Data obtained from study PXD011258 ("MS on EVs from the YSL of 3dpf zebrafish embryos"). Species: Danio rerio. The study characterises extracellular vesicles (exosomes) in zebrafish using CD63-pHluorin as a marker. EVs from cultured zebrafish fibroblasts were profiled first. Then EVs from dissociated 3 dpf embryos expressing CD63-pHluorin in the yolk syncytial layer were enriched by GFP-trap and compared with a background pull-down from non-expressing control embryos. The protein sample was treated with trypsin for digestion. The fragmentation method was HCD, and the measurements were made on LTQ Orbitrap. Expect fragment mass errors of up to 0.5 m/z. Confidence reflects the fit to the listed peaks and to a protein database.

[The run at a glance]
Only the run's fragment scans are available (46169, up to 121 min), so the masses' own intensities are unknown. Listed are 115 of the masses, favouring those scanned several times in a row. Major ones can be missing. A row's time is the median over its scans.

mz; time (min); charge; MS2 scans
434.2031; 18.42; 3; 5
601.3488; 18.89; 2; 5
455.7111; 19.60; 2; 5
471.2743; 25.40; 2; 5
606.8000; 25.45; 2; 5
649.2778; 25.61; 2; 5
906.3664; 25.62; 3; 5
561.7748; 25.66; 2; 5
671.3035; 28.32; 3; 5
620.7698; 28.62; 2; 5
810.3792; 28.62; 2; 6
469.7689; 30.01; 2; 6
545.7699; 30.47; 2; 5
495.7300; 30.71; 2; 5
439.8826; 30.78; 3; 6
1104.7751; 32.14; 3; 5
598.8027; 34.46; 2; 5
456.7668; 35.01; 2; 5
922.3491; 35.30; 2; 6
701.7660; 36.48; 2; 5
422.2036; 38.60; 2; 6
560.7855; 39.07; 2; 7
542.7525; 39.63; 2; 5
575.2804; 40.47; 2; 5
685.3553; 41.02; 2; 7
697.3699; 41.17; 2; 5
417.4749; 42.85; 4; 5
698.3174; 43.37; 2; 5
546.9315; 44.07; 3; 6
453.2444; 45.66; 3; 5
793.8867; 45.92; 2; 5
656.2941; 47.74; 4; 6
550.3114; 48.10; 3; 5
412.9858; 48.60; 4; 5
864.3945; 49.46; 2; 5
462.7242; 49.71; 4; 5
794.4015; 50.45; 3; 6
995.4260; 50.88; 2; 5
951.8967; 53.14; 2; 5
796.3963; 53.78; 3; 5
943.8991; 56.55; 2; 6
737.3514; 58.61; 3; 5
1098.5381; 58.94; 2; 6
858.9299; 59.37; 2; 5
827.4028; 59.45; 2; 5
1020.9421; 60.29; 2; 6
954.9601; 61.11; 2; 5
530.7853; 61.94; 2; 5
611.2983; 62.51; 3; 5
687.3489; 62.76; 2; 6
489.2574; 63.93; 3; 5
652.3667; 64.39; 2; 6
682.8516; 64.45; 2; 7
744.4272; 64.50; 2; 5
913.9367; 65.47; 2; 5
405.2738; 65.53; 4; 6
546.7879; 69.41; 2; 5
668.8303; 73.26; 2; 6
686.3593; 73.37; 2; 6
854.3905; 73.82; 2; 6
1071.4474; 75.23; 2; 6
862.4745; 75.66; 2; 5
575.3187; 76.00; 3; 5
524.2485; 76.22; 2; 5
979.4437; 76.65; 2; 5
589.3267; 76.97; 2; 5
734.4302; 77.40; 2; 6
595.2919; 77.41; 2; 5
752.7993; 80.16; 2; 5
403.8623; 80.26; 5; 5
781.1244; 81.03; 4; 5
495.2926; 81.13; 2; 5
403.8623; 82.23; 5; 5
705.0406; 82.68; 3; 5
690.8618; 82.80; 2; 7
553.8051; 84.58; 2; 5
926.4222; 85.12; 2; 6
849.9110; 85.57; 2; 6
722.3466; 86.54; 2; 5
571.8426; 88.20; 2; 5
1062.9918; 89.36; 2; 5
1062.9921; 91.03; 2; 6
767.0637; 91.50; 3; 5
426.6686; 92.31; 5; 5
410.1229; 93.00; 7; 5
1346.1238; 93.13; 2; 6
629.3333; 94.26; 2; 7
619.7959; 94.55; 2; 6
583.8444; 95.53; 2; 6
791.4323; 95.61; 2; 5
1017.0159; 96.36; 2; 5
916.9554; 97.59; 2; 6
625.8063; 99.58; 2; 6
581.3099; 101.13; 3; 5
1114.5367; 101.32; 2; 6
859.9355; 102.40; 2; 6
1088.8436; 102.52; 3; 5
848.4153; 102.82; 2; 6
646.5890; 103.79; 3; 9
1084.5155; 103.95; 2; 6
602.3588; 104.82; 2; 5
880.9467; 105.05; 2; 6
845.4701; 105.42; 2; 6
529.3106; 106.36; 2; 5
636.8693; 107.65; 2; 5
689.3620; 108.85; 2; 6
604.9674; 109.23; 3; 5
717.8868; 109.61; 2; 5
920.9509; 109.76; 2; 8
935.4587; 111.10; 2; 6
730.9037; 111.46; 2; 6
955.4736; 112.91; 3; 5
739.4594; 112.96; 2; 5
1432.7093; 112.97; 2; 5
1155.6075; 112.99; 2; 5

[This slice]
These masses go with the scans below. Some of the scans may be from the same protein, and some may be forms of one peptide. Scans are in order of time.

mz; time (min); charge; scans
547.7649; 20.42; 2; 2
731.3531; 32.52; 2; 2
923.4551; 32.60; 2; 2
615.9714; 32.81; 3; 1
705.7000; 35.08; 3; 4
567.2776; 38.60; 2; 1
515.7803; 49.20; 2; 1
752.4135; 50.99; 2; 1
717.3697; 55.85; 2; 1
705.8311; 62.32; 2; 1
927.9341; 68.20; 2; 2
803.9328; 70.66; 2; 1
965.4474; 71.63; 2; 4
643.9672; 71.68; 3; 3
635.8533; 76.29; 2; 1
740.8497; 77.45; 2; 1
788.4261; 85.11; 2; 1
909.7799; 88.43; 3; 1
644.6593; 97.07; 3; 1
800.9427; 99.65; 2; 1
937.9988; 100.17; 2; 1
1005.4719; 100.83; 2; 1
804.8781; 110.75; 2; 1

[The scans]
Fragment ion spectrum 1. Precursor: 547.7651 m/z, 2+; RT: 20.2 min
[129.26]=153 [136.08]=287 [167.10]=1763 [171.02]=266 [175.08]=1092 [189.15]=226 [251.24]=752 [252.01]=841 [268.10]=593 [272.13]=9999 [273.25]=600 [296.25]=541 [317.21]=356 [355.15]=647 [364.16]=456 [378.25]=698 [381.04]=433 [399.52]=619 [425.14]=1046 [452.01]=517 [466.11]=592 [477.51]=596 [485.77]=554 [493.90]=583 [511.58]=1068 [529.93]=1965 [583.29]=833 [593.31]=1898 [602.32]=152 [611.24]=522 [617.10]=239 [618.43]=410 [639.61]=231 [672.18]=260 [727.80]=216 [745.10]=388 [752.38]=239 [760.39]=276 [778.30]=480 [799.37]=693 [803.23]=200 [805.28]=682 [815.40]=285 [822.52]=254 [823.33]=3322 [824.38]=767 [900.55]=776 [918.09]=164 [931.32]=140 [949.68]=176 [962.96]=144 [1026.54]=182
What each peak is: 175.08 (y1) | 272.13 (y2) | 583.29 (y5) | 799.37 (y7) | 900.55 (y8) | 296.25 (b2) | 425.14 (b3) | 611.24 (b5) | 823.33 (b7) | 466.11 (y4-H2O) | 593.31 (b5-H2O) | 805.28 (b7-H2O) | 167.10 (a1) | 268.10 (a2) | 824.38 (b7 M+1)
Peptide matches:
  H(+57.02)TESVPDPR | about even, 45%
  (+57.02)-HTESVPDPR | about even, 40%
From: Calcium-transporting ATPase (atp2a1, Q642Z0)

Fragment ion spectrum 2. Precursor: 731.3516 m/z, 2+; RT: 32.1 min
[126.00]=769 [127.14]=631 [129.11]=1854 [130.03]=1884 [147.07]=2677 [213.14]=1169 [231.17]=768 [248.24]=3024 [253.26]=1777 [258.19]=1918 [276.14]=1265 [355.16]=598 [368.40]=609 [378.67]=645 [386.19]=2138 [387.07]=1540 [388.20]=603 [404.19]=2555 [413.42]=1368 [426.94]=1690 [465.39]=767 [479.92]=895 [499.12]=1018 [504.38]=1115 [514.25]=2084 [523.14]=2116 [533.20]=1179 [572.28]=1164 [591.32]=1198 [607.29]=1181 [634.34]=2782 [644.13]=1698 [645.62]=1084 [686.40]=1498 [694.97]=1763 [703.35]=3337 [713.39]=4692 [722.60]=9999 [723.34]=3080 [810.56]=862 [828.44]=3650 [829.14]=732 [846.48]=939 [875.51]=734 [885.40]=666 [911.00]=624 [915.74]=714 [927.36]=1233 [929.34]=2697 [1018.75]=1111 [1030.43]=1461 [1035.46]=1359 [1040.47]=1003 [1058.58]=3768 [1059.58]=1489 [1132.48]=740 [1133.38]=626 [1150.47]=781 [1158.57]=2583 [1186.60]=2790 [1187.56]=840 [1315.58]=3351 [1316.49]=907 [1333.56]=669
What each peak is: 147.07 (y1) | 276.14 (y2) | 404.19 (y3) | 533.20 (y4) | 634.34 (y5) | 1035.46 (y9) | 1150.47 (y10) | 686.40 (b5) | 828.44 (b7) | 929.34 (b8) | 465.39 (b8^2) | 1058.58 (b9) | 1186.60 (b10) | 1315.58 (b11) | 129.11 (y1-H2O) | 130.03 (y1-NH3) | 258.19 (y2-H2O) | 386.19 (y3-H2O) | 1132.48 (y10-H2O) | 1040.47 (b9-H2O) | 1158.57 (a10) | 722.60 (prec-H2O^2) | 723.34 (prec-NH3^2) | 1059.58 (b9 M+1) | 1187.56 (b10 M+1) | 1316.49 (b11 M+1)
Peptide matches:
  (+42.01)-IRDQMAATEQEK | more likely than not, 70%
  another sequence or form | less likely, 30%
From: Calcium-transporting ATPase (atp2a1, Q642Z0), if the peptide is right

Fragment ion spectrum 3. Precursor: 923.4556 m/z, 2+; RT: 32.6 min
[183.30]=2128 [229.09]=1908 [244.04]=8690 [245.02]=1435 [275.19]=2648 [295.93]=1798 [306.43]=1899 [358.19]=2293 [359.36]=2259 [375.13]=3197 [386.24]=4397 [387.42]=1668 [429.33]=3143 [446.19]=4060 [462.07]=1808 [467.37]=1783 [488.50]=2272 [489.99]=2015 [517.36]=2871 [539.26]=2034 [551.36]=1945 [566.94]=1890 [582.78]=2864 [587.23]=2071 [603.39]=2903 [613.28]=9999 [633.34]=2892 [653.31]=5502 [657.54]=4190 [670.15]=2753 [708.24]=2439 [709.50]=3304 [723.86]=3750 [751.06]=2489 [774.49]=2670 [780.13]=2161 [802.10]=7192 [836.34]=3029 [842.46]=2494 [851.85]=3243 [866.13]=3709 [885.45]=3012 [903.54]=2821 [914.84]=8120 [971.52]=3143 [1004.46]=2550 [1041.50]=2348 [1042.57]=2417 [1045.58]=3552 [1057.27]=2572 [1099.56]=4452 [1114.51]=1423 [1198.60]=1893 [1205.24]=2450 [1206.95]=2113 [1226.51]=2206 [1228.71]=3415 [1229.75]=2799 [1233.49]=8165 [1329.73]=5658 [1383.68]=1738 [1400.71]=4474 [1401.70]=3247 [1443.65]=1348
What each peak is: 275.19 (y2) | 613.28 (y5) | 842.46 (y7) | 971.52 (y8) | 1099.56 (y9) | 1228.71 (y10) | 1329.73 (y11) | 1400.71 (y12) | 802.10 (y14^2) | 866.13 (y15^2) | 244.04 (b2) | 375.13 (b3) | 446.19 (b4) | 1004.46 (b9) | 566.94 (b10^2) | 1233.49 (b11) | 1443.65 (b13) | 1383.68 (y12-NH3) | 358.19 (b3-NH3) | 1114.51 (b10-H2O) | 914.84 (prec-H2O^2) | 1229.75 (y10 M+1) | 1401.70 (y12 M+1)
Peptide matches:
  DQMAATEQEKTPLQQK | almost certain, 99%
From: Calcium-transporting ATPase (atp2a1, Q642Z0)

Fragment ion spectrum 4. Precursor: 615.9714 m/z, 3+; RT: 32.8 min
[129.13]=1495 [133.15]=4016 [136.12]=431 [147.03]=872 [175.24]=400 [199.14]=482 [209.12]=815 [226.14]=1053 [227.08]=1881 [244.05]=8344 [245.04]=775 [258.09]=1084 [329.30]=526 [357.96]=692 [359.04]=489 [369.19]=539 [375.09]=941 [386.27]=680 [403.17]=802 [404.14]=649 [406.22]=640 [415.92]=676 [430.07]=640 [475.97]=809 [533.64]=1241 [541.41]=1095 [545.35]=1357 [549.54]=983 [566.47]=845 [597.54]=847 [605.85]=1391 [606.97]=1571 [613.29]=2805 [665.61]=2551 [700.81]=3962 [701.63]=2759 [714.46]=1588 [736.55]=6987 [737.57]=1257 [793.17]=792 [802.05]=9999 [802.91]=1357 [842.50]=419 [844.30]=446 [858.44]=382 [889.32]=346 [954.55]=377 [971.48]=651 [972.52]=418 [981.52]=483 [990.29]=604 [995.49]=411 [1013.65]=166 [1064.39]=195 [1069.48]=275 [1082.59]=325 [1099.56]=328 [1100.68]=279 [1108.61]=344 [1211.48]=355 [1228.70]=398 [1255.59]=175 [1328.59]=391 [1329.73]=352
The same neutral mass as scan 3, in a different charge state and at about the same time. Recurring here: that scan's b3, b10^2, y5, y7, y8, y9, y10 and y14^2.
What each peak is: 147.03 (y1) | 403.17 (y3) | 613.29 (y5) | 714.46 (y6) | 842.50 (y7) | 971.48 (y8) | 1099.56 (y9) | 1228.70 (y10) | 700.81 (y12^2) | 736.55 (y13^2) | 802.05 (y14^2) | 244.05 (b2) | 375.09 (b3) | 566.47 (b10^2) | 258.09 (y2-NH3) | 386.27 (y3-NH3) | 954.55 (y8-NH3) | 1082.59 (y9-NH3) | 541.41 (y9-H2O^2) | 605.85 (y10-H2O^2) | 226.14 (b2-H2O) | 227.08 (b2-NH3) | 129.13 (y1-H2O or y2-H2O^2) | 665.61 (y11^2 or b12^2) | 972.52 (y8 M+1) | 1100.68 (y9 M+1)
Peptide matches:
  DQMAATEQEKTPLQQK | almost certain, 99%
From: Calcium-transporting ATPase (atp2a1, Q642Z0)

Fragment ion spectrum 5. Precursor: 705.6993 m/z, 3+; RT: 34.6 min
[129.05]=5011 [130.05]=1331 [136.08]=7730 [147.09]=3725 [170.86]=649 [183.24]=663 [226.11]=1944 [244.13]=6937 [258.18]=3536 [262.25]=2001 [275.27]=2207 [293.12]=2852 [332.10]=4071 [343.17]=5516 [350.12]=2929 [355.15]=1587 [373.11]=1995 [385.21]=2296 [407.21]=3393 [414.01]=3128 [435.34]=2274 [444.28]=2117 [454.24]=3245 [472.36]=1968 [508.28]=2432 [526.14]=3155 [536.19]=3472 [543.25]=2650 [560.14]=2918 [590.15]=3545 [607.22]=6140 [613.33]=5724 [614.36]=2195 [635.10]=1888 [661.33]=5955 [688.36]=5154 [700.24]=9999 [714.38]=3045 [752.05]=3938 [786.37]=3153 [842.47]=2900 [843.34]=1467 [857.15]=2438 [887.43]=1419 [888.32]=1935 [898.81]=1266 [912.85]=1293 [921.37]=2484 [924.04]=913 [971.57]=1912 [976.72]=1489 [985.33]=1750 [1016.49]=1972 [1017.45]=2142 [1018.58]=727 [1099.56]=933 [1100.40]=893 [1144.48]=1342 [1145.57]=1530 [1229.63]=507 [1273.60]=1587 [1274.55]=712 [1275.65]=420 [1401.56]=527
Relative to scan 3, this peptide measures about 269.18 Da heavier. The peaks in common include scan 3's y2, y5, y7, y8 and y9. Shifted by that mass: scan 3's b9 to 1273.60 (b11 here).
What each peak is: 147.09 (y1) | 275.27 (y2) | 613.33 (y5) | 714.38 (y6) | 842.47 (y7) | 971.57 (y8) | 1099.56 (y9) | 136.08 (b2^2) | 385.21 (b3) | 786.37 (b7) | 887.43 (b8) | 1016.49 (b9) | 1144.48 (b10) | 1273.60 (b11) | 1401.56 (b12) | 752.05 (b13^2) | 921.37 (b16^2) | 985.33 (b17^2) | 129.05 (y1-H2O) | 444.28 (b8^2 or y11^3) | 857.15 (b15^2 or y15-H2O^2) | 614.36 (y5 M+1) | 843.34 (y7 M+1) | 1274.55 (b11 M+1)
Peptide matches:
  IRDQMAATEQEKTPLQQK | almost certain, 99%
From: Calcium-transporting ATPase (atp2a1, Q642Z0)

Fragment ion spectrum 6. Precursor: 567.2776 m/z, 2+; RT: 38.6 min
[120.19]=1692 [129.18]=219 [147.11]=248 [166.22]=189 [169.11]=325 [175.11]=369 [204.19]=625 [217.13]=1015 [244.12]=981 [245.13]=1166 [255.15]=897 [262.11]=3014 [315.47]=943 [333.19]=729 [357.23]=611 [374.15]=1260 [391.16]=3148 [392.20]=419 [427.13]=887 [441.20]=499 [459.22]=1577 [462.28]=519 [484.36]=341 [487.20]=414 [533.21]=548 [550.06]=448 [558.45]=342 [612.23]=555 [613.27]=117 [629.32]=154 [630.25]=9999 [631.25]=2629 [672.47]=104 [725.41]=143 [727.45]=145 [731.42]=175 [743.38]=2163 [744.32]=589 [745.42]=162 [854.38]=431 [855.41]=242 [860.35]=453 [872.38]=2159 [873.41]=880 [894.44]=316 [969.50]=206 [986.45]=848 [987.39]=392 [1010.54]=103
What each peak is: 147.11 (y1) | 204.19 (y2) | 333.19 (y3) | 462.28 (y4) | 533.21 (y5) | 630.25 (y6) | 315.47 (y6^2) | 743.38 (y7) | 872.38 (y8) | 986.45 (y9) | 262.11 (b2) | 391.16 (b3) | 987.39 (b9) | 129.18 (y1-H2O) | 612.23 (y6-H2O) | 725.41 (y7-H2O) | 854.38 (y8-H2O) | 244.12 (b2-H2O) | 245.13 (b2-NH3) | 374.15 (b3-NH3) | 487.20 (b4-NH3) | 558.45 (prec-H2O^2) | 392.20 (b3 M+1) | 631.25 (y6 M+1) | 744.32 (y7 M+1) | 873.41 (y8 M+1)
Peptide matches:
  FNELPAEEGK | almost certain, 99%
From: Calcium-transporting ATPase (atp2a1, Q642Z0)

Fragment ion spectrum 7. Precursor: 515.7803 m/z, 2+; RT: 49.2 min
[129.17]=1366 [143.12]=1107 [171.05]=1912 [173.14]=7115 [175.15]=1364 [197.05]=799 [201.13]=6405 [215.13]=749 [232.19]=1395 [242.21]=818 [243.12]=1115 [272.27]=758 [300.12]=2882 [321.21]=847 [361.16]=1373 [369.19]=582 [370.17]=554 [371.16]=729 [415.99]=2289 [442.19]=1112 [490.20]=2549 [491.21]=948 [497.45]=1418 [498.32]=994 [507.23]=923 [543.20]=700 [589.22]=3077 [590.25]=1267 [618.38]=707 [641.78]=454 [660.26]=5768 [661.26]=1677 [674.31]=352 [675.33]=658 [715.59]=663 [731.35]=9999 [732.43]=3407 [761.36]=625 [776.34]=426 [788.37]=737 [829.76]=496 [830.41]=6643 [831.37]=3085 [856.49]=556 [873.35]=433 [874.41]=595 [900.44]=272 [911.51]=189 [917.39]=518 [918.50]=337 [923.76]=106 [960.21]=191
What each peak is: 175.15 (y1) | 232.19 (y2) | 361.16 (y3) | 490.20 (y4) | 589.22 (y5) | 660.26 (y6) | 731.35 (y7) | 830.41 (y8) | 415.99 (y8^2) | 201.13 (b2) | 300.12 (b3) | 371.16 (b4) | 442.19 (b5) | 856.49 (b9) | 215.13 (y2-NH3) | 173.14 (a2) | 272.27 (a3) | 491.21 (y4 M+1) | 590.25 (y5 M+1) | 661.26 (y6 M+1) | 732.43 (y7 M+1) | 831.37 (y8 M+1)
Peptide matches:
  SIVAAVEEGR | almost certain, 99%
From: Calcium-transporting ATPase (atp2a1, Q642Z0)

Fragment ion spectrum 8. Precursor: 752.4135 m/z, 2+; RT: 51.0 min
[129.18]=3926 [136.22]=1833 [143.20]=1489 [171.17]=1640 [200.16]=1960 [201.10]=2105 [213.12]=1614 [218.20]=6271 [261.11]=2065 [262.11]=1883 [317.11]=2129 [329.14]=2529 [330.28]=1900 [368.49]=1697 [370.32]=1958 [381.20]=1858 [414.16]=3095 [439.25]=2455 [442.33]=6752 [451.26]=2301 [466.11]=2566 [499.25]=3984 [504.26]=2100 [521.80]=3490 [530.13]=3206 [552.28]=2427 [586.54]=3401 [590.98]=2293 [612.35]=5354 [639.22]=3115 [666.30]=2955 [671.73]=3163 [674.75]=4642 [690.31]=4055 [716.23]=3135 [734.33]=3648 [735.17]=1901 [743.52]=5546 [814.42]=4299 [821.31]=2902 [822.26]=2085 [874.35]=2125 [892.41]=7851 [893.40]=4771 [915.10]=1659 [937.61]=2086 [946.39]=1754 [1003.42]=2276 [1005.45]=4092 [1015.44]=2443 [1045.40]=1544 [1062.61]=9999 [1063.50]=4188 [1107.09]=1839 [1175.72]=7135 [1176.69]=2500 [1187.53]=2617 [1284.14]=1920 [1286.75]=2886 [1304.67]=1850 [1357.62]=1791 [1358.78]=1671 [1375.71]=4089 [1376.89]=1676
What each peak is: 218.20 (y2) | 317.11 (y3) | 690.31 (y8) | 821.31 (y9) | 892.41 (y10) | 1005.45 (y11) | 1062.61 (y12) | 1175.72 (y13) | 1304.67 (y14) | 1375.71 (y15) | 200.16 (b2) | 329.14 (b3) | 442.33 (b4) | 499.25 (b5) | 612.35 (b6) | 814.42 (b8) | 1015.44 (b11) | 1187.53 (b13) | 1286.75 (b14) | 1357.62 (b15) | 129.18 (y1-H2O) | 201.10 (y2-NH3) | 370.32 (y4-H2O) | 874.35 (y10-H2O) | 666.30 (b7-NH3) | 743.52 (prec-H2O^2) | 893.40 (y10 M+1) | 1063.50 (y12 M+1) | 1176.69 (y13 M+1) | 1358.78 (b15 M+1) | 1376.89 (y15 M+1)
Peptide matches:
  KAEIGIAMGSGTAVAK | almost certain, 99%
From: Calcium-transporting ATPase (atp2a1, Q642Z0)

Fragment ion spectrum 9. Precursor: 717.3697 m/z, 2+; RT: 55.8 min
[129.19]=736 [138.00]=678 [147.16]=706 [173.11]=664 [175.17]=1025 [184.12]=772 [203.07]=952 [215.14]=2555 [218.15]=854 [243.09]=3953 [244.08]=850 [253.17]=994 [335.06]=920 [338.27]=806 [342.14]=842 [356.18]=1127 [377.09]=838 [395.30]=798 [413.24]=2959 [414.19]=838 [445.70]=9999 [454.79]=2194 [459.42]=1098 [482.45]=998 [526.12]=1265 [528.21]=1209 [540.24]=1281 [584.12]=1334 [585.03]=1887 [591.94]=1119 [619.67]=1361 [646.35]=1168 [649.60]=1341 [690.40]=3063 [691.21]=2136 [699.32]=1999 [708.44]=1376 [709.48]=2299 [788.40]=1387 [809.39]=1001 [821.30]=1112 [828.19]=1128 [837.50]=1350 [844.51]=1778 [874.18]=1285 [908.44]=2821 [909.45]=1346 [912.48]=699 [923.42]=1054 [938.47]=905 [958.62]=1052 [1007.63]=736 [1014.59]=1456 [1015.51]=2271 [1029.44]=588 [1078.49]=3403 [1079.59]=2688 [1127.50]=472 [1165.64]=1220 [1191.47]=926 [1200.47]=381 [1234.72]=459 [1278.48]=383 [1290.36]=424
What each peak is: 147.16 (y1) | 218.15 (y2) | 690.40 (y8) | 837.50 (y9) | 908.44 (y10) | 454.79 (y10^2) | 1078.49 (y12) | 243.09 (b2) | 356.18 (b3) | 413.24 (b4) | 129.19 (y1-H2O) | 445.70 (y10-H2O^2) | 338.27 (b3-H2O) | 395.30 (b4-H2O) | 1029.44 (b11-NH3) | 215.14 (a2) | 708.44 (prec-H2O^2) | 414.19 (b4 M+1) | 909.45 (y10 M+1) | 1079.59 (y12 M+1)
Peptide matches:
  (+42.01)-AEIGIAM(+15.99)GSGTAVAK | more likely than not, 80%
  another sequence or form | less likely, 20%
From: Calcium-transporting ATPase (atp2a1, Q642Z0), if the peptide is right

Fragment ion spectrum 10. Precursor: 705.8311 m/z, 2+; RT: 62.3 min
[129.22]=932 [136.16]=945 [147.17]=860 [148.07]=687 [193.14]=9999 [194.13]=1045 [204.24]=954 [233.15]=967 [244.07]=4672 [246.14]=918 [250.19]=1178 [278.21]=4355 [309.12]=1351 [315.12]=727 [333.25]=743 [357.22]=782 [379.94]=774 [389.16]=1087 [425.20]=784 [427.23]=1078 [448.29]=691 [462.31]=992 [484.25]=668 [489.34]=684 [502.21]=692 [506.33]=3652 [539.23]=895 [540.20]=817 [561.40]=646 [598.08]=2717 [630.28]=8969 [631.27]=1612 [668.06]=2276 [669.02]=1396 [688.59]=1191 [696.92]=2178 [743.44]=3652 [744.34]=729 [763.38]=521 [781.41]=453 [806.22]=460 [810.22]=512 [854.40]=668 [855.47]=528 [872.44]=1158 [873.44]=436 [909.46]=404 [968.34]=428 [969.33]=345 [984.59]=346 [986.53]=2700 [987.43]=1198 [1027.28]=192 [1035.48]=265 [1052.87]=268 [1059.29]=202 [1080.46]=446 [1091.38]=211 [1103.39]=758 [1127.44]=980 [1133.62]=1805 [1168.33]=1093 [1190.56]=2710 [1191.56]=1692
Against scan 6, the neutral mass is about 277.11 Da heavier. The peaks in common include that scan's y1, y2, y3, y4, y6, y7, y8 and y9. Shifted by that mass: scan 6's b2 to 539.23 (b4 here).
What each peak is: 147.17 (y1) | 204.24 (y2) | 333.25 (y3) | 462.31 (y4) | 630.28 (y6) | 743.44 (y7) | 872.44 (y8) | 986.53 (y9) | 1133.62 (y10) | 1190.56 (y11) | 278.21 (b2) | 425.20 (b3) | 539.23 (b4) | 781.41 (b6) | 129.22 (y1-H2O) | 315.12 (y3-H2O) | 854.40 (y8-H2O) | 763.38 (b6-H2O) | 193.14 (a1) | 250.19 (a2) | 696.92 (prec-H2O^2) | 136.16 (imm. Y) | 631.27 (y6 M+1) | 744.34 (y7 M+1) | 873.44 (y8 M+1) | 987.43 (y9 M+1) | 1191.56 (y11 M+1)
Peptide matches:
  (+57.02)-YGFNELPAEEGK | more likely than not, 70%
  another sequence or form | less likely, 30%
From: Calcium-transporting ATPase (atp2a1, Q642Z0), if the peptide is right

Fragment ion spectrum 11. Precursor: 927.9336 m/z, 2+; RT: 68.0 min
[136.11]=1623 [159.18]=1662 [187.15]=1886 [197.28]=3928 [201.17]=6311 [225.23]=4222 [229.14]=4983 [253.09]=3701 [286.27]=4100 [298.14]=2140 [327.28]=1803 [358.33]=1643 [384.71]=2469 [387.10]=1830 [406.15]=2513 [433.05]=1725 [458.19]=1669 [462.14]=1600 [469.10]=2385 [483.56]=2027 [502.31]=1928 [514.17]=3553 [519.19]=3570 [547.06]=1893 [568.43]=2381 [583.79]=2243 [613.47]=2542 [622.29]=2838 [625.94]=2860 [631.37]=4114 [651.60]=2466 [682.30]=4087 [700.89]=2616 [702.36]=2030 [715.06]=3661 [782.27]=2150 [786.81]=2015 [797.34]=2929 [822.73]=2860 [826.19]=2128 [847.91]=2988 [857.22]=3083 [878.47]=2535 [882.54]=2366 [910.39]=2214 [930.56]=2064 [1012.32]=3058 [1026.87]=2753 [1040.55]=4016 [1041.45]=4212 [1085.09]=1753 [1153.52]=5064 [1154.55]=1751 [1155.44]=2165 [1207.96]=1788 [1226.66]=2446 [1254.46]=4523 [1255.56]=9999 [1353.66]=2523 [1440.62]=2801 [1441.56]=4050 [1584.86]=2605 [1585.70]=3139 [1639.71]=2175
What each peak is: 406.15 (y4) | 519.19 (y5) | 797.34 (y7) | 1040.55 (y9) | 1153.52 (y10) | 1254.46 (y11) | 1353.66 (y12) | 1440.62 (y13) | 878.47 (y16^2) | 229.14 (b2) | 286.27 (b3) | 702.36 (b7) | 930.56 (b9) | 568.43 (y10-H2O^2) | 1041.45 (b10-NH3) | 201.17 (a2) | 387.10 (a4) | 502.31 (b5 or y5-NH3) | 136.11 (imm. Y) | 1154.55 (y10 M+1)
Peptide matches:
  VEGESVTLDQYDIS(+27.99)GSK | about even, 45%
  VEGESVTLDQYDISGS(+27.99)K | about even, 40%
From: Calcium-transporting ATPase (atp2a1, Q642Z0)

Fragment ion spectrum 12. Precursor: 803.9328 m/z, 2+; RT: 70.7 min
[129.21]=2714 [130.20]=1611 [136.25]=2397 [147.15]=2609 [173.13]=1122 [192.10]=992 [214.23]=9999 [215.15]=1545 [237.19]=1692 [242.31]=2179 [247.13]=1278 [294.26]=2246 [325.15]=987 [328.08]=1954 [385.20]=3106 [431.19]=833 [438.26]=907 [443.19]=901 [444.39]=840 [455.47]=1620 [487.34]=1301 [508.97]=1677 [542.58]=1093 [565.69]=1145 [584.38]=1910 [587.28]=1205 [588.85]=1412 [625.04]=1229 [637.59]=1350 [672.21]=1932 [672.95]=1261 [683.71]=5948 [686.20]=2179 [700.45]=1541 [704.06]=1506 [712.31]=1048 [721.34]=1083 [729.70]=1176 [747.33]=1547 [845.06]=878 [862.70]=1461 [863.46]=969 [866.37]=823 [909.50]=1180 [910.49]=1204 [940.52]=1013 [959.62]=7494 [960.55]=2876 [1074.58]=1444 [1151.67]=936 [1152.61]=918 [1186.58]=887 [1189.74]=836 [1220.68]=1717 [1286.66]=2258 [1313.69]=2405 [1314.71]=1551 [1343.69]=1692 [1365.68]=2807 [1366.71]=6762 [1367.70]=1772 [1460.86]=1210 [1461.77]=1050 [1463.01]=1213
What each peak is: none
Peptide matches: no peptide assigned

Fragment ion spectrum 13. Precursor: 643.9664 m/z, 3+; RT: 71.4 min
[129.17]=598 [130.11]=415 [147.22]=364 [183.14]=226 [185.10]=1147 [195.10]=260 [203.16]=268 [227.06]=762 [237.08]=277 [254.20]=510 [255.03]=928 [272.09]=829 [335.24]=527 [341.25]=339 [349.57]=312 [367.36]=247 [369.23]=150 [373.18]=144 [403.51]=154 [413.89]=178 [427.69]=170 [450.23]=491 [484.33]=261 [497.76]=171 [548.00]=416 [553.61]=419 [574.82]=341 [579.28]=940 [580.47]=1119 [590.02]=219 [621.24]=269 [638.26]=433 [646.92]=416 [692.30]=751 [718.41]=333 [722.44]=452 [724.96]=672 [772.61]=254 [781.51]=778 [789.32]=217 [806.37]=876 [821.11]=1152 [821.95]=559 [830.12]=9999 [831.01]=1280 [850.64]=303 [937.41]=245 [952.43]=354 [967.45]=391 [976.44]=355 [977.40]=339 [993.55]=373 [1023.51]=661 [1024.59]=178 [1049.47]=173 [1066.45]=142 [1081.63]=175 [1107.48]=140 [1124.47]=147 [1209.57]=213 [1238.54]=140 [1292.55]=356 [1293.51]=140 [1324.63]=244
What each peak is: 147.22 (y1) | 335.24 (y3) | 450.23 (y4) | 579.28 (y5) | 692.30 (y6) | 806.37 (y7) | 937.41 (y8) | 1066.45 (y9) | 1292.55 (y11) | 646.92 (y11^2) | 724.96 (y12^2) | 781.51 (y13^2) | 830.12 (y14^2) | 272.09 (b2) | 369.23 (b3) | 185.10 (b3^2) | 993.55 (b8) | 1124.47 (b9) | 1238.54 (b10) | 129.17 (y1-H2O) | 821.11 (y14-H2O^2) | 255.03 (b2-NH3) | 621.24 (b5-NH3) | 718.41 (b6-NH3) | 976.44 (b8-NH3) | 1293.51 (y11 M+1)
Peptide matches:
  (+42.01)-DNPLRPEEMNLEDSTK | more likely than not, 80%
  another sequence or form | less likely, 20%
From: Calcium-transporting ATPase (atp2a1, Q642Z0), if the peptide is right

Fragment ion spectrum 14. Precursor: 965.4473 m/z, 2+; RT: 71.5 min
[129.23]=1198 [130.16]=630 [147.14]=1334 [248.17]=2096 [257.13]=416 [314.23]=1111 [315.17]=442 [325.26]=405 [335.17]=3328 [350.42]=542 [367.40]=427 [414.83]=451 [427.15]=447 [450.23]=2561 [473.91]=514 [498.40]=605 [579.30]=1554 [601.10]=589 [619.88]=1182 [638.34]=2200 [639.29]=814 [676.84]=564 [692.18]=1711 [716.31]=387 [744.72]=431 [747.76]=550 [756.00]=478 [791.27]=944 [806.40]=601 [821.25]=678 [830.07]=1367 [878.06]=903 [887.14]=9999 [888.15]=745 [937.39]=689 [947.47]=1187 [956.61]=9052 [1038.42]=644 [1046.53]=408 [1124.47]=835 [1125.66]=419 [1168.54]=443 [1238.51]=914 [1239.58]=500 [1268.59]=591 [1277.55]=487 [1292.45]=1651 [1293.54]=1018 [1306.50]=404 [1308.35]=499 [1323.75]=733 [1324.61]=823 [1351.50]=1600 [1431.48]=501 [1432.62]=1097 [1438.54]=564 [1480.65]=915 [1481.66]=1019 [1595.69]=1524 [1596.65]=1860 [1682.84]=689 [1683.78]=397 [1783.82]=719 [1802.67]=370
What each peak is: 147.14 (y1) | 248.17 (y2) | 335.17 (y3) | 450.23 (y4) | 579.30 (y5) | 692.18 (y6) | 806.40 (y7) | 937.39 (y8) | 1292.45 (y11) | 830.07 (y14^2) | 887.14 (y15^2) | 638.34 (b5) | 1124.47 (b9) | 1238.51 (b10) | 619.88 (b10^2) | 1351.50 (b11) | 1480.65 (b12) | 1595.69 (b13) | 1682.84 (b14) | 1783.82 (b15) | 129.23 (y1-H2O) | 878.06 (y15-H2O^2) | 956.61 (prec-H2O^2) | 639.29 (b5 M+1) | 1125.66 (b9 M+1) | 1239.58 (b10 M+1) | 1293.54 (y11 M+1) | 1481.66 (b12 M+1) | 1596.65 (b13 M+1) | 1683.78 (b14 M+1)
Peptide matches:
  (+42.01)-DNPLRPEEMNLEDSTK | more likely than not, 80%
  another sequence or form | less likely, 20%
From: Calcium-transporting ATPase (atp2a1, Q642Z0), if the peptide is right

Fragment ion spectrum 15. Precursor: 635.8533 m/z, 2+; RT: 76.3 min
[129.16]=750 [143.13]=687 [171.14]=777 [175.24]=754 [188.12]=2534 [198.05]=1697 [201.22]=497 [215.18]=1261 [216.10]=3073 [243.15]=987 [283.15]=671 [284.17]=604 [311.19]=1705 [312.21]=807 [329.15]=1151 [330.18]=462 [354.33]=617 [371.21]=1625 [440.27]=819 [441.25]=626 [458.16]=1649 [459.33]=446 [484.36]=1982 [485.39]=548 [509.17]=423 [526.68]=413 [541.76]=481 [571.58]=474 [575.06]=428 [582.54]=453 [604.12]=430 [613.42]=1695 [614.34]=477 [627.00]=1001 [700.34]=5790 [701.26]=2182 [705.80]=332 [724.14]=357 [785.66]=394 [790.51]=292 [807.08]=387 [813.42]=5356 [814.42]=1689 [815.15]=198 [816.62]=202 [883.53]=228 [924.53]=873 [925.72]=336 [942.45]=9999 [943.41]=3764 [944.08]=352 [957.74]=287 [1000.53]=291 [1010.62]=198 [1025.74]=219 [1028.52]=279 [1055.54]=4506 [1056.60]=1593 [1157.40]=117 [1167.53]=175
What each peak is: 371.21 (y3) | 484.36 (y4) | 613.42 (y5) | 700.34 (y6) | 813.42 (y7) | 942.45 (y8) | 1055.54 (y9) | 216.10 (b2) | 329.15 (b3) | 458.16 (b4) | 924.53 (y8-H2O) | 198.05 (b2-H2O) | 311.19 (b3-H2O) | 440.27 (b4-H2O) | 883.53 (b8-NH3) | 188.12 (a2) | 627.00 (prec-H2O^2) | 459.33 (b4 M+1) | 485.39 (y4 M+1) | 614.34 (y5 M+1) | 701.26 (y6 M+1) | 814.42 (y7 M+1) | 925.72 (y8-H2O M+1) | 943.41 (y8 M+1) | 1056.60 (y9 M+1)
Peptide matches:
  NTIEISELPVR | almost certain, 99%
From: DNA topoisomerase 2 (top2b, Q1LUT2)

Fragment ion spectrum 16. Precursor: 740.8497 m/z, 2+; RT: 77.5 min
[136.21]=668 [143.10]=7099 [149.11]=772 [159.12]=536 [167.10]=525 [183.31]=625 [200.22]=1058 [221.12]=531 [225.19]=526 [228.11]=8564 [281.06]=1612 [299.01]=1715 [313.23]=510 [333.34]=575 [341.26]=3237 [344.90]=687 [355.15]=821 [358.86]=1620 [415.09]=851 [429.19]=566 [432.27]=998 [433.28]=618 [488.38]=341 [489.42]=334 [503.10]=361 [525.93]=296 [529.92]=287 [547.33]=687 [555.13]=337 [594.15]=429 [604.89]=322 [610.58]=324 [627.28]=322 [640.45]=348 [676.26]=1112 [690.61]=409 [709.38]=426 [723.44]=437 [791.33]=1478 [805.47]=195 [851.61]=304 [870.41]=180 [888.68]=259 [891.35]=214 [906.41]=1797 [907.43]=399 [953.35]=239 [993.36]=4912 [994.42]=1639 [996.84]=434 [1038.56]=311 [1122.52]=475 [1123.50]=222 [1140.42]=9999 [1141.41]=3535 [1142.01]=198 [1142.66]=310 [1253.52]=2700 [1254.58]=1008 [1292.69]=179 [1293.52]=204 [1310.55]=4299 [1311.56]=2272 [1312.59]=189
What each peak is: 432.27 (y4) | 676.26 (y6) | 791.33 (y7) | 906.41 (y8) | 993.36 (y9) | 1140.42 (y10) | 1253.52 (y11) | 627.28 (y11^2) | 1310.55 (y12) | 228.11 (b2) | 341.26 (b3) | 805.47 (b7) | 1122.52 (y10-H2O) | 1292.69 (y12-H2O) | 1293.52 (y12-NH3) | 143.10 (a1) | 200.22 (a2) | 313.23 (a3) | 907.43 (y8 M+1) | 994.42 (y9 M+1) | 1141.41 (y10 M+1) | 1254.58 (y11 M+1) | 1311.56 (y12 M+1)
Peptide matches:
  (+57.02)-IGIFSDDEDVTGR | highly likely, 85%
  another sequence or form | less likely, 15%
From: Calcium-transporting ATPase (atp2a1, Q642Z0)

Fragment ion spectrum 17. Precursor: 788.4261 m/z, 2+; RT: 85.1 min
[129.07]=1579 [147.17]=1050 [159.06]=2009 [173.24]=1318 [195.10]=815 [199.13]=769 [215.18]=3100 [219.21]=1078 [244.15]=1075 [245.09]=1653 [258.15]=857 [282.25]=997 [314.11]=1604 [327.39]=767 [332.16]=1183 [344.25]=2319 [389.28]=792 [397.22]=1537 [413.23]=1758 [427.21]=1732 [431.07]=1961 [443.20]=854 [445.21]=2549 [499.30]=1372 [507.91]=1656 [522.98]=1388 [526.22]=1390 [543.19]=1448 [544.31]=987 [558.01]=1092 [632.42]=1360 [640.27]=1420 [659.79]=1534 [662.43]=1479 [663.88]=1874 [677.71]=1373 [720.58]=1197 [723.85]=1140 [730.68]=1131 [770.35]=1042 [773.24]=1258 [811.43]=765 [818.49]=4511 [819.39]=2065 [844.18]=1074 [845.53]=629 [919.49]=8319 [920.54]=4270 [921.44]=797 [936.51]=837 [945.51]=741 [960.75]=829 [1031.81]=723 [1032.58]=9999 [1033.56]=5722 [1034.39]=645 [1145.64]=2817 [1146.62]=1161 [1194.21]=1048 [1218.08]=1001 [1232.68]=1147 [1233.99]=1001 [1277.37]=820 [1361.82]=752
What each peak is: 147.17 (y1) | 632.42 (y6) | 818.49 (y8) | 919.49 (y9) | 1032.58 (y10) | 1145.64 (y11) | 1232.68 (y12) | 1361.82 (y13) | 215.18 (b2) | 344.25 (b3) | 431.07 (b4) | 129.07 (y1-H2O) | 413.23 (b4-H2O) | 526.22 (b5-H2O) | 640.27 (b6-NH3) | 819.39 (y8 M+1) | 920.54 (y9 M+1) | 1033.56 (y10 M+1) | 1146.62 (y11 M+1)
Peptide matches:
  VDQ(+0.98)SILTGESVSVLK | about even, 50%
  VDQ(+0.98)SILTGESVSVIK | about even, 50%
From: Calcium-transporting ATPase (atp2a1, Q642Z0)

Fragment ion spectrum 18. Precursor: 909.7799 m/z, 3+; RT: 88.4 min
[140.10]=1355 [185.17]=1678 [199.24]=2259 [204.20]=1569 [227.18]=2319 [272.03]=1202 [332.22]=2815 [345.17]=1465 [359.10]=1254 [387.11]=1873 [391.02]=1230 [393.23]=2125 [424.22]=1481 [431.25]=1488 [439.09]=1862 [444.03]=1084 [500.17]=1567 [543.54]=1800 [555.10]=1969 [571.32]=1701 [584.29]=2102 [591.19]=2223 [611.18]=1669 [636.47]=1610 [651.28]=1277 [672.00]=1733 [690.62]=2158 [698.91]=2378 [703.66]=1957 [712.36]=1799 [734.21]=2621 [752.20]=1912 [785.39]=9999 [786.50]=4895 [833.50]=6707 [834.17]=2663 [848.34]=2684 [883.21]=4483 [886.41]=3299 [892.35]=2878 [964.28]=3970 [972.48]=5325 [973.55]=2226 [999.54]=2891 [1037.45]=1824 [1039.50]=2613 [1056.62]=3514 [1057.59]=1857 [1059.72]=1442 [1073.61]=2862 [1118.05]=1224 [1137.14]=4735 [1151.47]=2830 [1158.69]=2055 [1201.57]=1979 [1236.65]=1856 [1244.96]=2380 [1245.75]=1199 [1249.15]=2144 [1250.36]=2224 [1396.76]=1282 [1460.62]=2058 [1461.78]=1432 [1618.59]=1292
What each peak is: 332.22 (y2) | 431.25 (y3) | 785.39 (y6) | 393.23 (y6^2) | 886.41 (y7) | 999.54 (y8) | 1056.62 (y9) | 1460.62 (y13) | 1249.15 (y22^2) | 833.50 (y22^3) | 1039.50 (y9-NH3) | 439.09 (b4-H2O) | 964.28 (b8 or y17^2) | 786.50 (y6 M+1) | 1057.59 (y9 M+1) | 1461.78 (y13 M+1)
Peptide matches:
  ETPEC(+57.02)LAYFGVSESTGLTPEQVK(+57.02)K | less likely, 20%
  ETPEC(+57.02)LAYFGVSESTGLTPEQVKK(+57.02) | less likely, 20%
  another sequence or form | about even, 60%
From: Calcium-transporting ATPase (atp2a1, Q642Z0), if the peptide is right

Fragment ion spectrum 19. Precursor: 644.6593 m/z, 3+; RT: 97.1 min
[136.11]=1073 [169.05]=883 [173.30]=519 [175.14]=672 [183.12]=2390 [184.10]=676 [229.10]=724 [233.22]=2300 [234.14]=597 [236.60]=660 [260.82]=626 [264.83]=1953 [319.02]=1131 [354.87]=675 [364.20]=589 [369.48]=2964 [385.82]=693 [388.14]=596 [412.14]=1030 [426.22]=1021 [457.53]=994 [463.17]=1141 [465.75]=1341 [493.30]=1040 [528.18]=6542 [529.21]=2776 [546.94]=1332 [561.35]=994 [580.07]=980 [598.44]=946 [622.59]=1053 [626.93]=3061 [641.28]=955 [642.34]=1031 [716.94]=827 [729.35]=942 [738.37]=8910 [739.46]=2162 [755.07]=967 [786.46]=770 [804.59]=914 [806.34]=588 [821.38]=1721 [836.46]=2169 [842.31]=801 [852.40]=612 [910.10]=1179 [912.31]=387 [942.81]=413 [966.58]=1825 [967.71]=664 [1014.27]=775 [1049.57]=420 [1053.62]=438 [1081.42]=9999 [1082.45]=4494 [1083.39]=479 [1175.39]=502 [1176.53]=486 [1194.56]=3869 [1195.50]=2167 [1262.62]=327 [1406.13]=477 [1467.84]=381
What each peak is: 175.14 (y1) | 528.18 (y4) | 264.83 (y4^2) | 641.28 (y5) | 738.37 (y6) | 966.58 (y8) | 836.46 (y14^2) | 910.10 (y15^2) | 1194.56 (b10) | 806.34 (b14-H2O^2) | 233.22 (a2) | 426.22 (b7^2 or y7^2) | 1081.42 (b9 or y9) | 529.21 (y4 M+1) | 739.46 (y6 M+1) | 967.71 (y8 M+1) | 1195.50 (b10 M+1)
Peptide matches:
  (+42.01)-AFTGREFDDLPLPQQR | highly likely, 85%
  another sequence or form | less likely, 15%
From: Calcium-transporting ATPase (atp2a1, Q642Z0)

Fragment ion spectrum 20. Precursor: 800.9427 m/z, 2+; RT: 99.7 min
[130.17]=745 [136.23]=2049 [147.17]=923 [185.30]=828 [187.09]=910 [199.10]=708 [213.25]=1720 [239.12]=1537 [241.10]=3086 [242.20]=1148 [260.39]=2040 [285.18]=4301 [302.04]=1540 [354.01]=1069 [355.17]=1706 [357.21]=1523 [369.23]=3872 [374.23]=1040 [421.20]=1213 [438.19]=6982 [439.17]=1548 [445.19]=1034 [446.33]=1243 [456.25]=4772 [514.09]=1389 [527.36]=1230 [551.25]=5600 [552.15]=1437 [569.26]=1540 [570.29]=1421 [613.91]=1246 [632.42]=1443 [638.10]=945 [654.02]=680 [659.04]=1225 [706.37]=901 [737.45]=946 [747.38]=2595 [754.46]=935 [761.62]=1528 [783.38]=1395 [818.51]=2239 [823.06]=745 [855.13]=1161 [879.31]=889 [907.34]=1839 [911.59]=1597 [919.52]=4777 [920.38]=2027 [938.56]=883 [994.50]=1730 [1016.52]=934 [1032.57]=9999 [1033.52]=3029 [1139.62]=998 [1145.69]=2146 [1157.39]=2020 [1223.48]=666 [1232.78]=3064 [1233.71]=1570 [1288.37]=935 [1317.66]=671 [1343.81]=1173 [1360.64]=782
What each peak is: 147.17 (y1) | 446.33 (y4) | 632.42 (y6) | 818.51 (y8) | 919.52 (y9) | 1032.57 (y10) | 1145.69 (y11) | 1232.78 (y12) | 1360.64 (y13) | 241.10 (b2) | 369.23 (b3) | 456.25 (b4) | 569.26 (b5) | 783.38 (b7) | 130.17 (y1-NH3) | 527.36 (y5-H2O) | 1343.81 (y13-NH3) | 438.19 (b4-H2O) | 551.25 (b5-H2O) | 213.25 (a2) | 552.15 (b5-H2O M+1) | 920.38 (y9 M+1) | 1033.52 (y10 M+1) | 1233.71 (y12 M+1)
Peptide matches:
  (+26.02)-VDQSILTGESVSVLK | about even, 45%
  (+26.02)-VDQSILTGESVSVIK | about even, 45%
From: Calcium-transporting ATPase (atp2a1, Q642Z0)

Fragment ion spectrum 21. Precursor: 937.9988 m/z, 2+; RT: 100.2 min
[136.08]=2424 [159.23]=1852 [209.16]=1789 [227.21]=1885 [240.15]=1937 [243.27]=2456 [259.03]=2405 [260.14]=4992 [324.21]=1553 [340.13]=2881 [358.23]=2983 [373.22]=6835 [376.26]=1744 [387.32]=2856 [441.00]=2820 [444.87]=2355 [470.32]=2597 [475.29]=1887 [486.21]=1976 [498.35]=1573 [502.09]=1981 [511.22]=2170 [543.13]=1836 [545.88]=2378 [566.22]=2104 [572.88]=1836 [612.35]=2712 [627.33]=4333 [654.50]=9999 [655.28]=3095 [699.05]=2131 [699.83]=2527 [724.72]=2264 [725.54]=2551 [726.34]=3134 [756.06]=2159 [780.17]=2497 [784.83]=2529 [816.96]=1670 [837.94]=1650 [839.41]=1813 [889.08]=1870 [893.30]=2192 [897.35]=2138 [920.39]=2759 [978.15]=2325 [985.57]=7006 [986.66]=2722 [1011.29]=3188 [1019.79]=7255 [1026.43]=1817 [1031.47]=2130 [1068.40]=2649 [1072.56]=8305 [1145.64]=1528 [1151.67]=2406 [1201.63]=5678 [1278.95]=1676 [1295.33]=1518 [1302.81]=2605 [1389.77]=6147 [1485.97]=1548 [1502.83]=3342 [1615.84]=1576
What each peak is: 470.32 (y4) | 654.50 (y6) | 725.54 (y7) | 444.87 (y8^2) | 985.57 (y9) | 1072.56 (y10) | 1201.63 (y11) | 1302.81 (y12) | 1389.77 (y13) | 1502.83 (y14) | 486.21 (b4) | 243.27 (y2-NH3) | 260.14 (b2 or y2) | 373.22 (b3 or y3) | 1615.84 (b15 or y15) | 136.08 (imm. Y) | 986.66 (y9 M+1)
Peptide matches:
  VC(+57.02)LLSTESPYAPSPLLK | almost certain, 99%
From: Small subunit processome component 20 homolog isoform X1 (utp20, A0AA54FQ89)

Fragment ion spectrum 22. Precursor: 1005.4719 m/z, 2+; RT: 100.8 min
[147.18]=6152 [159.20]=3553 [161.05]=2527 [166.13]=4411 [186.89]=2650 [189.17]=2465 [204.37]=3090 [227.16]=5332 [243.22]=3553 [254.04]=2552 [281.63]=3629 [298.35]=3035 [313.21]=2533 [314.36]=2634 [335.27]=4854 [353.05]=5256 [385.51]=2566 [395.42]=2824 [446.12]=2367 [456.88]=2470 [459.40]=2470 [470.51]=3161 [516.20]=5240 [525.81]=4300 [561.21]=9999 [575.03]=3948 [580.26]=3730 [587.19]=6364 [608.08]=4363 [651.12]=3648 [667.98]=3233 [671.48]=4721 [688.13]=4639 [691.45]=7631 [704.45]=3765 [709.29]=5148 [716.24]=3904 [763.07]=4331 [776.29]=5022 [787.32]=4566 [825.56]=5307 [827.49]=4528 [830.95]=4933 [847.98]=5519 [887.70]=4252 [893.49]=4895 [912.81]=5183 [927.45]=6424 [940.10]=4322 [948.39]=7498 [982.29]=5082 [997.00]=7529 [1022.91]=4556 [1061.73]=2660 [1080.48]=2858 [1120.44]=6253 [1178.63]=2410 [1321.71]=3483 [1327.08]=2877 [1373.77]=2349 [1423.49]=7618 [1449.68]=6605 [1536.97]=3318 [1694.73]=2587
What each peak is: 147.18 (y1) | 335.27 (y3) | 561.21 (y5) | 982.29 (y8) | 1423.49 (y12) | 1536.97 (y13) | 1694.73 (y15) | 847.98 (y15^2) | 186.89 (b2) | 587.19 (b6) | 716.24 (b7) | 787.32 (b8) | 1449.68 (b13) | 456.88 (b5-NH3) | 159.20 (a2) | 446.12 (a5 or y4-H2O)
Peptide matches:
  N(+0.98)AESAIEALKEYEPEMGK | highly likely, 95%
From: Calcium-transporting ATPase (atp2a1, Q642Z0)

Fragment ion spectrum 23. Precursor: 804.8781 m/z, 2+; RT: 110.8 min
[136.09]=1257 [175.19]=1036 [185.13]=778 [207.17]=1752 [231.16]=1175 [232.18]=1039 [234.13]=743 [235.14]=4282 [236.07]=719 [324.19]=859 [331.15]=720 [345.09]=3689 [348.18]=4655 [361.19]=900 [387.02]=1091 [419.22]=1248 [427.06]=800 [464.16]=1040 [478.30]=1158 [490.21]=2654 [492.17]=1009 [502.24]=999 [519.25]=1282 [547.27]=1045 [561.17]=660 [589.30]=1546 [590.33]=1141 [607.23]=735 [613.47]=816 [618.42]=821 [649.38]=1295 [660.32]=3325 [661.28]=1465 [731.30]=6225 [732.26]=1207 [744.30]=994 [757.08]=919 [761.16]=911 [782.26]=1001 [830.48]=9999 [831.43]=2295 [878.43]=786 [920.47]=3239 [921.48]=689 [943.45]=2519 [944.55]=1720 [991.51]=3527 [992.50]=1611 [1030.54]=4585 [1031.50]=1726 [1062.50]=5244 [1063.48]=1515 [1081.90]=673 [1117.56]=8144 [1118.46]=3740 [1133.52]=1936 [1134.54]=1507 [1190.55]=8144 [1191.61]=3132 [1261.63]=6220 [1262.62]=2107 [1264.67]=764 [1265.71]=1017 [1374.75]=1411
Compared with scan 7, this peptide measures about 578.20 Da heavier. Shared peaks include that scan's y1, y3, y4, y5, y6, y7 and y8. Shifted by that mass: that scan's b3 to 878.43 (b8 here).
What each peak is: 175.19 (y1) | 361.19 (y3) | 490.21 (y4) | 589.30 (y5) | 660.32 (y6) | 731.30 (y7) | 830.48 (y8) | 943.45 (y9) | 1030.54 (y10) | 1117.56 (y11) | 1264.67 (y12) | 231.16 (b2) | 345.09 (b3) | 492.17 (b4) | 878.43 (b8) | 561.17 (b5-H2O) | 464.16 (a4) | 661.28 (y6 M+1) | 732.26 (y7 M+1) | 831.43 (y8 M+1) | 944.55 (y9 M+1) | 1031.50 (y10 M+1) | 1118.46 (y11 M+1)
Peptide matches:
  DDNFSSIVAAVEEGR | almost certain, 99%
From: Calcium-transporting ATPase (atp2a1, Q642Z0)

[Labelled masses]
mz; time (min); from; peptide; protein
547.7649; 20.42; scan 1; H(+57.02)TESVPDPR (site uncertain); atp2a1
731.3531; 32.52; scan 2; (+42.01)-IRDQMAATEQEK (uncertain); atp2a1, if the peptide is right
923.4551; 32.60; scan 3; DQMAATEQEKTPLQQK; atp2a1
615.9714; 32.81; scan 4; DQMAATEQEKTPLQQK; atp2a1
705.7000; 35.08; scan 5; IRDQMAATEQEKTPLQQK; atp2a1
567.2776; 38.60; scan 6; FNELPAEEGK; atp2a1
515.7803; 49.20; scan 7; SIVAAVEEGR; atp2a1
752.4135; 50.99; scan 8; KAEIGIAMGSGTAVAK; atp2a1
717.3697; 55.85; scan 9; (+42.01)-AEIGIAM(+15.99)GSGTAVAK (uncertain); atp2a1, if the peptide is right
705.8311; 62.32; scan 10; (+57.02)-YGFNELPAEEGK (uncertain); atp2a1, if the peptide is right
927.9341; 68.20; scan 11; VEGESVTLDQYDIS(+27.99)GSK (site uncertain); atp2a1
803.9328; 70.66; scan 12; unknown; -
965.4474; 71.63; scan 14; (+42.01)-DNPLRPEEMNLEDSTK (uncertain); atp2a1, if the peptide is right
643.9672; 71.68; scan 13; (+42.01)-DNPLRPEEMNLEDSTK (uncertain); atp2a1, if the peptide is right
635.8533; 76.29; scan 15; NTIEISELPVR; top2b
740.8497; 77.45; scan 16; (+57.02)-IGIFSDDEDVTGR; atp2a1
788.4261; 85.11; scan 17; VDQ(+0.98)SILTGESVSVLK (I or L uncertain); atp2a1
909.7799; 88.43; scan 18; ETPEC(+57.02)LAYFGVSESTGLTPEQVK(+57.02)K (only a guess); atp2a1, if the peptide is right
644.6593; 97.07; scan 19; (+42.01)-AFTGREFDDLPLPQQR; atp2a1
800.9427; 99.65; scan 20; (+26.02)-VDQSILTGESVSVLK (I or L uncertain); atp2a1
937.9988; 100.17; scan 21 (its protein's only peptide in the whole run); VC(+57.02)LLSTESPYAPSPLLK; utp20 (rests on one peptide)
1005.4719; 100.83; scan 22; N(+0.98)AESAIEALKEYEPEMGK; atp2a1
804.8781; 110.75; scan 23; DDNFSSIVAAVEEGR; atp2a1

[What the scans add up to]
- Scans 1, 3, 4, 5, 6, 7, 8, 11, 16, 17, 19, 20, 22 and 23: 12 peptides of Calcium-transporting ATPase (atp2a1, Q642Z0). These scans cover residues 38-47, 111-128, 175-198, 235-252, 372-388, 639-667, 713-728 and 737-751 of its 994 residues. Scans 2, 9, 10, 13, 14 and 18 may belong here too.